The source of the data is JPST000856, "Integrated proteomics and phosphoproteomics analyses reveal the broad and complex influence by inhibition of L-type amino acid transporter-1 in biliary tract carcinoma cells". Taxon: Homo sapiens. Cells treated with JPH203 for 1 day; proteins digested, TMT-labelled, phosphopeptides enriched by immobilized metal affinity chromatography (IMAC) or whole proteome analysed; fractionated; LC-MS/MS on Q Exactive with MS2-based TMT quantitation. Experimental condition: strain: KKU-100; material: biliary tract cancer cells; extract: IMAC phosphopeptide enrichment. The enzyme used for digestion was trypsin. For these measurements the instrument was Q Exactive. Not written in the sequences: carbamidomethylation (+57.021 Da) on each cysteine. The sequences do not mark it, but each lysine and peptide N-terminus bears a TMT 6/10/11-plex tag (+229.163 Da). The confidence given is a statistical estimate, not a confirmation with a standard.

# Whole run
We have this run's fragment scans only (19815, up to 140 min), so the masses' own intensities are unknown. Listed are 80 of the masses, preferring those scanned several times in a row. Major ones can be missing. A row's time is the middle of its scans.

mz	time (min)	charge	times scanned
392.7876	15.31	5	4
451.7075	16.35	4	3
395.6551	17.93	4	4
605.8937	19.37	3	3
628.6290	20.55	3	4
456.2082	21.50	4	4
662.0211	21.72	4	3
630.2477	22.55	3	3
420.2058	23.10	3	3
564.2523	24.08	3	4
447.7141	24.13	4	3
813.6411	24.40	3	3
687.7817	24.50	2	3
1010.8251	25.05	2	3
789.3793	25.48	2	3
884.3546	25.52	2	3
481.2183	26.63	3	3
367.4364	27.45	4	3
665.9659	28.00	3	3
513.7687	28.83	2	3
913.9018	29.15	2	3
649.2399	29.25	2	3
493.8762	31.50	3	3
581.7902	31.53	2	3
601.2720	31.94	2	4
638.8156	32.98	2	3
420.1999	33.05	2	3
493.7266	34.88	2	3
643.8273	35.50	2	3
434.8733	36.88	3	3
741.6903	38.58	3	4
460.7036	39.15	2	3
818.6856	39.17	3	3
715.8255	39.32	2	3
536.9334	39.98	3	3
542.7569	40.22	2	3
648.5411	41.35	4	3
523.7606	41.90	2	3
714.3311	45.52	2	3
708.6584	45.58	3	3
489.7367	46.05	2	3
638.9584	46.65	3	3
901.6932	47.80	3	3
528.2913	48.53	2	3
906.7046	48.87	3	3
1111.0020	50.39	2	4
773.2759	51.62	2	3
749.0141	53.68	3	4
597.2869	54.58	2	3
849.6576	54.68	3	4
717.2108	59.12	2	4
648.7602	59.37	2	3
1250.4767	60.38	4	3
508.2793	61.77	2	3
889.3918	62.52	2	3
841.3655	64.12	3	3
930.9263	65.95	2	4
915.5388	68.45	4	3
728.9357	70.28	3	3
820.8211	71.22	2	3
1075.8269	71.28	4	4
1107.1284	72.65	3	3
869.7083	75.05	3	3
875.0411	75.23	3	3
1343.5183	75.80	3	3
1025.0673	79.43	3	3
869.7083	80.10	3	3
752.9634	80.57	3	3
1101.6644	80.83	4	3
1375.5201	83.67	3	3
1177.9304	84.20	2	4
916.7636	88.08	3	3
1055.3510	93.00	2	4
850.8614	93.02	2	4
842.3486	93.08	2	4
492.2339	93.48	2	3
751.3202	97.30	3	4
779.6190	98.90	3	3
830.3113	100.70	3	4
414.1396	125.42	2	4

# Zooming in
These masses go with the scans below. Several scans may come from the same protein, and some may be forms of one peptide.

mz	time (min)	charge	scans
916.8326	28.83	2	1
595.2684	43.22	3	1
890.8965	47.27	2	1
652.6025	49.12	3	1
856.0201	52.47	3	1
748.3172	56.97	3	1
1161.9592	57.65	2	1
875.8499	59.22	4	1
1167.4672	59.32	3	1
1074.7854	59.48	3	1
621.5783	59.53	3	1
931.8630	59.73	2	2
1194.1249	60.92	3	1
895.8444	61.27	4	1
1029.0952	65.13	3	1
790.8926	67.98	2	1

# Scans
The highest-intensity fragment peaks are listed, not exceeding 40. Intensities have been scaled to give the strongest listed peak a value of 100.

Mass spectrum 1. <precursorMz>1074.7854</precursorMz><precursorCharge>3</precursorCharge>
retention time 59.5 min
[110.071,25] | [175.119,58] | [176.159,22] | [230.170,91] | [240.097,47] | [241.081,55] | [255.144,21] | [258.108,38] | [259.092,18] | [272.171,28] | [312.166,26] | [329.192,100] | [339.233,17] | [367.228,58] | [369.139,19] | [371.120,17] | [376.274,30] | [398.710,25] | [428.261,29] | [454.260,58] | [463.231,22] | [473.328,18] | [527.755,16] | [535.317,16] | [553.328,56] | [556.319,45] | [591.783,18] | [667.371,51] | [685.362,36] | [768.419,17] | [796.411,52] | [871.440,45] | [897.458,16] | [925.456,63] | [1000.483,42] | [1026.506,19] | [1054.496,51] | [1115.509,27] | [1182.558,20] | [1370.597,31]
Leading candidate: HSVNEEEQEEQGEGS(+79.97)EDEWEQVGPR
Conf.: 0.99
Protein: Ubiquitin carboxyl-terminal hydrolase 10 (USP10, Q14694)
Peak assignments: imm. H 110.07, y1 175.12, tag ion 230.17, internal-EQ-18 240.10, internal-EE-18 241.08, y2-17 255.14, internal-EQ 258.11, internal-EE 259.09, y2 272.17, y3-17 312.17, y3 329.19, a1 339.23, b1 367.23, b5(2+) 398.71, y4 428.26, b2 454.26, b6(2+) 463.23, b7(2+) 527.76, b3-18 535.32, b3 553.33, y5 556.32, b8(2+) 591.78, b4 667.37, y6 685.36, a5 768.42, b5 796.41, y7 871.44, a6 897.46, b6 925.46, y8 1000.48, a7 1026.51, b7 1054.50, y9 1115.51, b8 1182.56, y12-98 1370.60

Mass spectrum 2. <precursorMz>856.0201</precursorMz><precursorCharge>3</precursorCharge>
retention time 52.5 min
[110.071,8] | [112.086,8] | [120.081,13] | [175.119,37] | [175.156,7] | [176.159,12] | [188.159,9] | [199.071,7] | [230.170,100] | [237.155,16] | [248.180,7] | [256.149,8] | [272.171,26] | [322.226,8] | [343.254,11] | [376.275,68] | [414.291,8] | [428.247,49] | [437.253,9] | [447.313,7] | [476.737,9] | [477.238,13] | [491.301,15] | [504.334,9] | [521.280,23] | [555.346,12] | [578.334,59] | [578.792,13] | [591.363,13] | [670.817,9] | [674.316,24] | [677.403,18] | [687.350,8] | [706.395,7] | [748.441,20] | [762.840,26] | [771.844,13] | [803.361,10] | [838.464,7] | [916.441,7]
Leading candidate: no peptide assigned

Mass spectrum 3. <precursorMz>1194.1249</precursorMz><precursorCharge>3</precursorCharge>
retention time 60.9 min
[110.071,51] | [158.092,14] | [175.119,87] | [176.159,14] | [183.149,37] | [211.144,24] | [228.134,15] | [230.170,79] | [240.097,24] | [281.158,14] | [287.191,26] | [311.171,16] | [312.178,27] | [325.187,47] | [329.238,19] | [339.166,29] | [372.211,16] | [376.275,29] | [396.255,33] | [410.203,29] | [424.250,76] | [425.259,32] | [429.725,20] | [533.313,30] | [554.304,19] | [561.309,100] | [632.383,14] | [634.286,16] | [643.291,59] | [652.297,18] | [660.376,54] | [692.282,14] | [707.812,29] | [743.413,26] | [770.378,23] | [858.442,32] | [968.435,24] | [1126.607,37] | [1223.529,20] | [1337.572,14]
Leading candidate: GHHVT(+79.97)DS(+79.97)ENDEPLNLNAS(+79.97)DS(+79.97)ESEELHR
Conf.: 0.95
Protein: Protein IWS1 homolog (IWS1, Q96ST2)
Peak assignments: imm. H 110.07, y1-17 158.09, y1 175.12, internal-PL-28 183.15, internal-PL 211.14, internal-LN 228.13, tag ion 230.17, b3(2+) 281.16, b1 287.19, y2 312.18, internal-PLN 325.19, b5-98(2+) 372.21, a2 396.26, b2 424.25, y3 425.26, b6-98(2+) 429.73, a3 533.31, y4 554.30, b3 561.31, a4 632.38, b4 660.38, b10-98(2+) 692.28, b5-98 743.41, y6 770.38, b6-98 858.44, y8-98 968.44

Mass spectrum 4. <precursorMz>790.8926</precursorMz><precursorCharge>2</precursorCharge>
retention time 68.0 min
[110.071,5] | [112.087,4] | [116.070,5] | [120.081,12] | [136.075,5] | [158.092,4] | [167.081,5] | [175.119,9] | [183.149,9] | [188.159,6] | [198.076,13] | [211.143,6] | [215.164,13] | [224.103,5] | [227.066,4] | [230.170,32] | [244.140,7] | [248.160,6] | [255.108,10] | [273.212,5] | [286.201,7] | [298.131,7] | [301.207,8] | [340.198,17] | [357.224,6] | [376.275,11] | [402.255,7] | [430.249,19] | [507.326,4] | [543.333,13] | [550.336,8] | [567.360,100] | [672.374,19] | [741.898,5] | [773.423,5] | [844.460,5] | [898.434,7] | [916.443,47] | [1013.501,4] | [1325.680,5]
Leading candidate: AELEEDPILS(+79.97)R
Conf.: 0.99
Protein: Sex comb on midleg-like protein 1 (SCML1, Q9UN30)
Peak assignments: imm. R-17 112.09, y1-17 158.09, y1 175.12, internal-PI-28 183.15, internal-PI 211.14, tag ion 230.17, y2-98 244.14, a1 273.21, b1 301.21, y3-98 357.22, a2 402.26, b2 430.25, b3 543.33, y5-98 567.36, b4 672.37, prec-98(2+) 741.90, b6-18 898.43, b6 916.44, b7 1013.50

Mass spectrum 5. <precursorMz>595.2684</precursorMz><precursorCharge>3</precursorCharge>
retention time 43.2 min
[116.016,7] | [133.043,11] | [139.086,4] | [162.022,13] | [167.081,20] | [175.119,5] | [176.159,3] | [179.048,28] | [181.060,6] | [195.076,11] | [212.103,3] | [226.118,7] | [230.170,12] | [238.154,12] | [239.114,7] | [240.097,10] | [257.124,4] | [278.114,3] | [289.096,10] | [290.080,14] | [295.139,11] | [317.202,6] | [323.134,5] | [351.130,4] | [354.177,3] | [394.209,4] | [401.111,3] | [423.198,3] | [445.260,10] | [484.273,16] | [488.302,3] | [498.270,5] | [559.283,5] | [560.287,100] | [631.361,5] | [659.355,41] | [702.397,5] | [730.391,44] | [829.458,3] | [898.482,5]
Leading candidate: SQDVAVS(+79.97)PQQQQC
Conf.: 0.99
Protein: Enhancer of mRNA-decapping protein 3 (EDC3, Q96F86)
Peak assignments: imm. C(cam) 133.04, y1 179.05, internal-PQ 226.12, tag ion 230.17, internal-QQ 257.12, y2-18 289.10, y2-17 290.08, b1 317.20, internal-PQQ 354.18, b2 445.26, b3 560.29, a4 631.36, b4 659.36, a5 702.40, b5 730.39, b6 829.46, b7-98 898.48

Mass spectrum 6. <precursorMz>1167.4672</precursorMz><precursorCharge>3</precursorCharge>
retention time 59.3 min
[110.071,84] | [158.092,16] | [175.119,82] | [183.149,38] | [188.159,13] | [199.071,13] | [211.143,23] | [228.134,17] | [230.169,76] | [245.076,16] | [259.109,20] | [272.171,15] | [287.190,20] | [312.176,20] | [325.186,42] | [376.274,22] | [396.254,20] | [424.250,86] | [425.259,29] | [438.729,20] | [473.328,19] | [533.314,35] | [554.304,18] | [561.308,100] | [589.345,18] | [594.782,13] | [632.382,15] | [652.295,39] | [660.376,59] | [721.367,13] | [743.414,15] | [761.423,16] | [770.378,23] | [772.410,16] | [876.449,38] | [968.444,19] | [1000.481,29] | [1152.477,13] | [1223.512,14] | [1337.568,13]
Relative to scan 3, the neutral mass is about 79.97 Da lighter. Recurring here: scan 3's b2, b3, b4, y1, y2, y3, y4 and y6.
Leading candidate: GHHVTDS(+79.97)ENDEPLNLNAS(+79.97)DS(+79.97)ESEELHR
Conf.: 0.85
Protein: Protein IWS1 homolog (IWS1, Q96ST2)
Peak assignments: imm. H 110.07, y1-17 158.09, y1 175.12, internal-PL-28 183.15, internal-PL 211.14, internal-LN 228.13, tag ion 230.17, internal-DE 245.08, b1 287.19, y2 312.18, internal-PLN 325.19, a2 396.25, b2 424.25, y3 425.26, b6(2+) 438.73, a3 533.31, y4 554.30, b3 561.31, b9-98(2+) 594.78, a4 632.38, b10-98(2+) 652.30, b4 660.38, b5-18 743.41, b5 761.42, y6 770.38, b6 876.45, y8-98 968.44

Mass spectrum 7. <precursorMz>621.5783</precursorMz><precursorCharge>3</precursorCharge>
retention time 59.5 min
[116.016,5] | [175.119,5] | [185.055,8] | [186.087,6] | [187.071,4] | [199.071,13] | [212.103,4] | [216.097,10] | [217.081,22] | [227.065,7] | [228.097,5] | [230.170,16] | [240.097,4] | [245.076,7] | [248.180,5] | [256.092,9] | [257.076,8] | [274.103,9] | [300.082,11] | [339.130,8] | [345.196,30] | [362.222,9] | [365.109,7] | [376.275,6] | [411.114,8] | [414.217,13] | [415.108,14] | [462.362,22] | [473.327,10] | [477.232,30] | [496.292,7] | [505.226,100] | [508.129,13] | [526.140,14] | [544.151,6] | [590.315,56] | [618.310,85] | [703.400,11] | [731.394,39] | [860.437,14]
Leading candidate: DCLIEDS(+79.97)DDEAGQS
Conf.: 0.90
Protein: Cytoplasmic tRNA 2-thiolation protein 2 (CTU2, Q2VPK5)
Peak assignments: internal-GQ 186.09, y2-18 216.10, y2-17 217.08, internal-ED-18 227.07, tag ion 230.17, internal-ED 245.08, y3-17 274.10, b1 345.20, a2 477.23, b2 505.23, a3 590.32, b3 618.31, a4 703.40, b4 731.39, b5 860.44

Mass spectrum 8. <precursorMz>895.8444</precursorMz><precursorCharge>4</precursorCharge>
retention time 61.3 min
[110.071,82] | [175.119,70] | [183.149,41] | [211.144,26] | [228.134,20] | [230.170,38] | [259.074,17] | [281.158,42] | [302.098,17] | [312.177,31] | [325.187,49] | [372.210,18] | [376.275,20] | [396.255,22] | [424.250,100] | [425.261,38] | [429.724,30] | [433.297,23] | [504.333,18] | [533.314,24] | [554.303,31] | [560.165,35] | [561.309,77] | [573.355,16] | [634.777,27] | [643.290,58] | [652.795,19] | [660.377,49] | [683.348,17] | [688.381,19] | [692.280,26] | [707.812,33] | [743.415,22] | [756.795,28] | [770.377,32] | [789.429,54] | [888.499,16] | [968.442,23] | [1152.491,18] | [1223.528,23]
The same neutral mass as scan 3, at another charge and at about the same time. Recurring here: scan 3's b3, b3(2+), b4, y1, y2, y3, y4 and y6.
Leading candidate: GHHVT(+79.97)DS(+79.97)ENDEPLNLNAS(+79.97)DS(+79.97)ESEELHR
Conf.: 0.90
Next best: GHHVT(+79.97)DS(+79.97)ENDEPLNLNAS(+79.97)DSES(+79.97)EELHR (confidence 0.05)
Protein: Protein IWS1 homolog (IWS1, Q96ST2)
Peak assignments (best match): imm. H 110.07, y1 175.12, internal-PL-28 183.15, internal-PL 211.14, internal-LN 228.13, tag ion 230.17, b3(2+) 281.16, y2 312.18, internal-PLN 325.19, b5-98(2+) 372.21, a2 396.26, b2 424.25, y3 425.26, b6-98(2+) 429.72, a3 533.31, y4 554.30, b3 561.31, b4 660.38, y5 683.35, b10-98(2+) 692.28, b5-98 743.42, b11-98(2+) 756.80, y6 770.38, y8-98 968.44

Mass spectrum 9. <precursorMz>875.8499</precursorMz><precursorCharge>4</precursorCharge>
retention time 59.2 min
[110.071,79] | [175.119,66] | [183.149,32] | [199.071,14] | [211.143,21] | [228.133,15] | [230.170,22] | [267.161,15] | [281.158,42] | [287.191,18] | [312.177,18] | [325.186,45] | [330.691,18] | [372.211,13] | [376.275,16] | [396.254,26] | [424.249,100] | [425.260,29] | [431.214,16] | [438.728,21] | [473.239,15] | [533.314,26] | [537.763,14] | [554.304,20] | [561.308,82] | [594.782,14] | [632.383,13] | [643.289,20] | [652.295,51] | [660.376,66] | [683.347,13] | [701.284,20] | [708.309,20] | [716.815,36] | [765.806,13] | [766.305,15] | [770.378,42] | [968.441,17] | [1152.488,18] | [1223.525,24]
Same neutral mass as scan 6, in a different charge state and at about the same time. Recurring here: that scan's b3, b4, b6(2+), y1, y2, y3, y4 and y6.
Leading candidate: GHHVTDS(+79.97)ENDEPLNLNAS(+79.97)DS(+79.97)ESEELHR
Conf.: 0.80
Next best: GHHVT(+79.97)DSENDEPLNLNAS(+79.97)DS(+79.97)ESEELHR (confidence 0.10); GHHVTDS(+79.97)ENDEPLNLNAS(+79.97)DSES(+79.97)EELHR (confidence 0.05)
Protein: Protein IWS1 homolog (IWS1, Q96ST2)
Peak assignments (best match): imm. H 110.07, y1 175.12, internal-PL-28 183.15, internal-PL 211.14, internal-LN 228.13, tag ion 230.17, b3(2+) 281.16, b1 287.19, y2 312.18, internal-PLN 325.19, b4(2+) 330.69, b5-18(2+) 372.21, a2 396.25, b2 424.25, y3 425.26, b6(2+) 438.73, b7-98(2+) 473.24, a3 533.31, b8-98(2+) 537.76, y4 554.30, b3 561.31, b9-98(2+) 594.78, a4 632.38, b10-98(2+) 652.30, b4 660.38, y5 683.35, b10(2+) 701.28, b11-98(2+) 716.82, b11(2+) 765.81, b11(2+) isotope 766.31, y6 770.38, y8-98 968.44

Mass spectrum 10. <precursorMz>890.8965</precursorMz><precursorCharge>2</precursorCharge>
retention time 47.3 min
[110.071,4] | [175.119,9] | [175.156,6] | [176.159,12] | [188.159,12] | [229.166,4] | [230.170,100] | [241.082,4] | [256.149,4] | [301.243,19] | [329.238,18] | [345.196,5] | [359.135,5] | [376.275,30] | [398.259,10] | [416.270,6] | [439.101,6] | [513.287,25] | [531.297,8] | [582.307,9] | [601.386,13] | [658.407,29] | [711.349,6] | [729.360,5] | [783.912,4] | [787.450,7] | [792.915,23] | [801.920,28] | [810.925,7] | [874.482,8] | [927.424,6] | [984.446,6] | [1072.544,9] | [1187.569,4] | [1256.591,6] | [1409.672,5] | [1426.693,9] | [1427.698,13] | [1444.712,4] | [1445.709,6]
Leading candidate: VS(+79.97)DS(+79.97)ESEGPQK
Conf.: 0.40
Next best: VS(+79.97)DSES(+79.97)EGPQK (confidence 0.40); VSDS(+79.97)ES(+79.97)EGPQK (confidence 0.15)
Protein: Protein IWS1 homolog (IWS1, Q96ST2)
Peak assignments (best match): tag ion 230.17, a1 301.24, b1 329.24, y1 376.28, b2-98 398.26, b3-98 513.29, y3 601.39, y4 658.41, y5 787.45, y6 874.48, y8-98 1072.54, y9-98 1187.57

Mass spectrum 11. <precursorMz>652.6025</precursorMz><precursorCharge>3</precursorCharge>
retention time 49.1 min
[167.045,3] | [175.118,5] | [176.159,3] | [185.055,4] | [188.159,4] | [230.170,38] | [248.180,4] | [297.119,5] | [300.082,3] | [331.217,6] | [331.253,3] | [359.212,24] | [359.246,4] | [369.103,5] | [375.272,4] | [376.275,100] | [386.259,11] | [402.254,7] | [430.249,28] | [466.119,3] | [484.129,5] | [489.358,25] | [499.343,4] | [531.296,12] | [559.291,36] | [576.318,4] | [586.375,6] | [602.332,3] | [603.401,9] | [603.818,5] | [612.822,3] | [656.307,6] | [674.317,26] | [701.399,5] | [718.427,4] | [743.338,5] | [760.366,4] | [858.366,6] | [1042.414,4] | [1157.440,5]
Leading candidate: EAEDS(+79.97)DS(+79.97)DDNIK
Conf.: 0.99
Protein: Protein IWS1 homolog (IWS1, Q96ST2)
Peak assignments: tag ion 230.17, a1 331.22, b1 359.21, y1-17 359.25, y1 376.28, a2 402.25, b2 430.25, y2 489.36, a3 531.30, b3 559.29, y3-17 586.38, y3 603.40, b4-18 656.31, b4 674.32, y4-17 701.40, y4 718.43, b5-98 743.34, b6-98 858.37

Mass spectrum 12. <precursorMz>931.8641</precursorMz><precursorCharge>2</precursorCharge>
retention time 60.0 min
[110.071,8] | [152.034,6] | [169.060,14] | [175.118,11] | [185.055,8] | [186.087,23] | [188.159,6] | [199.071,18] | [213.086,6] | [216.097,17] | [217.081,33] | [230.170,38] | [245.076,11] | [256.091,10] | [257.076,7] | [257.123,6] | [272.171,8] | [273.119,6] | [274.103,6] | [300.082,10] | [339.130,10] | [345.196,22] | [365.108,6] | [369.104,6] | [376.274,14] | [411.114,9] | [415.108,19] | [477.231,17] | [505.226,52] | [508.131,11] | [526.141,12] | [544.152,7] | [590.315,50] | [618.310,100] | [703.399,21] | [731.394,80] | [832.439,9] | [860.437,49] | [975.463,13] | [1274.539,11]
Same neutral mass as scan 7, at another charge and at about the same time. The peaks in common include that scan's b1, b2, b3, b4 and b5.
Leading candidate: DCLIEDS(+79.97)DDEAGQS
Conf.: 0.99
Protein: Cytoplasmic tRNA 2-thiolation protein 2 (CTU2, Q2VPK5)
Peak assignments: internal-GQ 186.09, y2-18 216.10, y2-17 217.08, tag ion 230.17, internal-ED 245.08, internal-AGQ 257.12, y3-18 273.12, y3-17 274.10, b1 345.20, a2 477.23, b2 505.23, a3 590.32, b3 618.31, a4 703.40, b4 731.39, a5 832.44, b5 860.44, b6 975.46, b9-98 1274.54

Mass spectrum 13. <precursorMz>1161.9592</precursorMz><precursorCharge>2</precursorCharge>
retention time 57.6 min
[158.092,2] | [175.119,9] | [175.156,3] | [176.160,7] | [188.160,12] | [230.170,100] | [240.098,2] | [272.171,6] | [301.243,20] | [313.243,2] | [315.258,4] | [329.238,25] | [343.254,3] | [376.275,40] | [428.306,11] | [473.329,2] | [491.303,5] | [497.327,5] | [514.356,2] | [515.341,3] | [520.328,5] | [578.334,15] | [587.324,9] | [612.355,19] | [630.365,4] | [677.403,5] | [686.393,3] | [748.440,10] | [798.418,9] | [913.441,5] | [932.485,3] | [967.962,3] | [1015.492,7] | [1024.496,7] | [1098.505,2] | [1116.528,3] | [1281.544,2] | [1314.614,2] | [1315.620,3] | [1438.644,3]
Leading candidate: VVS(+79.97)DADDS(+79.97)DS(+79.97)DAVSDK
Conf.: 0.55
Protein: Protein IWS1 homolog (IWS1, Q96ST2), if the peptide is right
Peak assignments: tag ion 230.17, a1 301.24, b1 329.24, y1 376.28, b2 428.31, y2 491.30, b3-98 497.33, y3 578.33, b4-98 612.36, y4 677.40, y5 748.44, b6-98 798.42, b7-98 913.44, y7-98 932.49

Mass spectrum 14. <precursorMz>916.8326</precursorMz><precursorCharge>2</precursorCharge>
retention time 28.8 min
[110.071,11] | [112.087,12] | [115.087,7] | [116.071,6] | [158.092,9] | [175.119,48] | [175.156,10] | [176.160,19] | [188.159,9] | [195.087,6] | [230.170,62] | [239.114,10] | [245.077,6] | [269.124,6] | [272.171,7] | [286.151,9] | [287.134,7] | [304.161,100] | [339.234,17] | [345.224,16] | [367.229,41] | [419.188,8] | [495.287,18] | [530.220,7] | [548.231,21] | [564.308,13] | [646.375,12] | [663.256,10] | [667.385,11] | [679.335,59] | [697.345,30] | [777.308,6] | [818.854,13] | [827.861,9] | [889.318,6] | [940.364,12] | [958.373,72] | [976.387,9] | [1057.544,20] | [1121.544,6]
Leading candidate: HQS(+79.97)DPS(+79.97)EDEDER
Conf.: 0.99
Protein: Serine/threonine-protein kinase Sgk3 (SGK3, Q96BR1)
Peak assignments: imm. H 110.07, imm. R-17 112.09, y1-17 158.09, y1 175.12, tag ion 230.17, internal-ED 245.08, y2-18 286.15, y2-17 287.13, y2 304.16, a1 339.23, b1 367.23, y3 419.19, b2 495.29, y4-18 530.22, y4 548.23, b3-98 564.31, y5 663.26, b4-98 679.34, b4 777.31, y8-98 958.37

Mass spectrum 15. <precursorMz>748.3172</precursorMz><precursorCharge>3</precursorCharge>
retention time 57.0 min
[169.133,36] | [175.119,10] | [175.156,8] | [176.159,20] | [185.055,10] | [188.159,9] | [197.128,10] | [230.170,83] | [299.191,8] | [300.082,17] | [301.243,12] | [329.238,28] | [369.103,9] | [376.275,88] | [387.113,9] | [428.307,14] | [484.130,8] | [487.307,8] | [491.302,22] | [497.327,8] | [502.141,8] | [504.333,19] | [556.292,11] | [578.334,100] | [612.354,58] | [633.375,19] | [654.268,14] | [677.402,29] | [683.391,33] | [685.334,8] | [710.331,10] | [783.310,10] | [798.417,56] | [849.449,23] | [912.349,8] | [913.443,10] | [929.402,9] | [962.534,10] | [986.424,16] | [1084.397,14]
Leading candidate: VVS(+79.97)DADDS(+79.97)DSDAVSDK
Conf.: 0.50
Next best: VVS(+79.97)DADDSDS(+79.97)DAVSDK (confidence 0.45)
Protein: Protein IWS1 homolog (IWS1, Q96ST2)
Peak assignments (best match): tag ion 230.17, a1 301.24, b1 329.24, y1 376.28, b2 428.31, y2 491.30, b3-98 497.33, y3 578.33, b4-98 612.35, y4 677.40, b5-98 683.39, b4 710.33, b6-98 798.42, b7-98 913.44

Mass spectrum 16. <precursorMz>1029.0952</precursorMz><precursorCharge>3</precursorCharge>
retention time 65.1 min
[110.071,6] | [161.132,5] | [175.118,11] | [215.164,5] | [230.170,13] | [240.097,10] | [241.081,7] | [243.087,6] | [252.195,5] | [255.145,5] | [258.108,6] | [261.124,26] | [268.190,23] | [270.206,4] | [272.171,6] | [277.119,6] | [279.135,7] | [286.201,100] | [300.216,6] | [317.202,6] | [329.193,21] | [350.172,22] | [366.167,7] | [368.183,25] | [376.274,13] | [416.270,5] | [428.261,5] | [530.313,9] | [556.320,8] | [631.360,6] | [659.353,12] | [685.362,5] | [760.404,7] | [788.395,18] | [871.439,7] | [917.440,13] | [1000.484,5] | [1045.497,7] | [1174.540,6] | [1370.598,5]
Compared with scan 1, this peptide measures about 137.07 Da lighter. The peaks in common include scan 1's y1, y2, y3, y4, y5, y6, y7 and y8. Shifted by that mass: scan 1's b4 to 530.31 (b3 here), b5 to 659.35 (b4 here), b6 to 788.40 (b5 here), b7 to 917.44 (b6 here), b8 to 1045.50 (b7 here).
Leading candidate: SVNEEEQEEQGEGS(+79.97)EDEWEQVGPR
Conf.: 0.99
Protein: Ubiquitin carboxyl-terminal hydrolase 10 (USP10, Q14694)
Peak assignments: y1 175.12, tag ion 230.17, y2-17 255.15, y2 272.17, b1 317.20, y3 329.19, b2 416.27, y4 428.26, b3 530.31, y5 556.32, a4 631.36, b4 659.35, y6 685.36, a5 760.40, b5 788.40, y7 871.44, b6 917.44, y8 1000.48, b7 1045.50, b8 1174.54, y12-98 1370.60

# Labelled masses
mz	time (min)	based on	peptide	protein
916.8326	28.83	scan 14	HQS(+79.97)DPS(+79.97)EDEDER	SGK3
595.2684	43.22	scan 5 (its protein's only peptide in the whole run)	SQDVAVS(+79.97)PQQQQC	EDC3 (rests on one peptide)
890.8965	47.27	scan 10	VS(+79.97)DS(+79.97)ESEGPQK (site uncertain)	IWS1
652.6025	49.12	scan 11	EAEDS(+79.97)DS(+79.97)DDNIK	IWS1
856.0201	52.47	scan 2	unlabelled	-
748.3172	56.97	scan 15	VVS(+79.97)DADDS(+79.97)DSDAVSDK (site uncertain)	IWS1
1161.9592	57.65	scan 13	VVS(+79.97)DADDS(+79.97)DS(+79.97)DAVSDK (uncertain)	IWS1, if the peptide is right
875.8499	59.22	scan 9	GHHVTDS(+79.97)ENDEPLNLNAS(+79.97)DS(+79.97)ESEELHR (site uncertain)	IWS1
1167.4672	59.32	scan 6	GHHVTDS(+79.97)ENDEPLNLNAS(+79.97)DS(+79.97)ESEELHR	IWS1
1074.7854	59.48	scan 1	HSVNEEEQEEQGEGS(+79.97)EDEWEQVGPR	USP10
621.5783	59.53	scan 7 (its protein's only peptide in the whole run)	DCLIEDS(+79.97)DDEAGQS	CTU2 (rests on one peptide)
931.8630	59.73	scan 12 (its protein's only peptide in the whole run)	DCLIEDS(+79.97)DDEAGQS	CTU2 (rests on one peptide)
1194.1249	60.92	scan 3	GHHVT(+79.97)DS(+79.97)ENDEPLNLNAS(+79.97)DS(+79.97)ESEELHR	IWS1
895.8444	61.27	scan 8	GHHVT(+79.97)DS(+79.97)ENDEPLNLNAS(+79.97)DS(+79.97)ESEELHR (site uncertain)	IWS1
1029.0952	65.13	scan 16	SVNEEEQEEQGEGS(+79.97)EDEWEQVGPR	USP10
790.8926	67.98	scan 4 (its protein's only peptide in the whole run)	AELEEDPILS(+79.97)R	SCML1 (rests on one peptide)

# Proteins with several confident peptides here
- Scans 1 and 16: 2 peptides of Ubiquitin carboxyl-terminal hydrolase 10 (USP10, Q14694). These scans cover residues 562-586 of its 798 residues.
- Scans 3, 6, 8, 9, 10, 11 and 15: 4 peptides of Protein IWS1 homolog (IWS1, Q96ST2). These scans cover residues 63-89, 299-309, 413-428 and 507-518 of its 819 residues. Scan 13 may belong here too.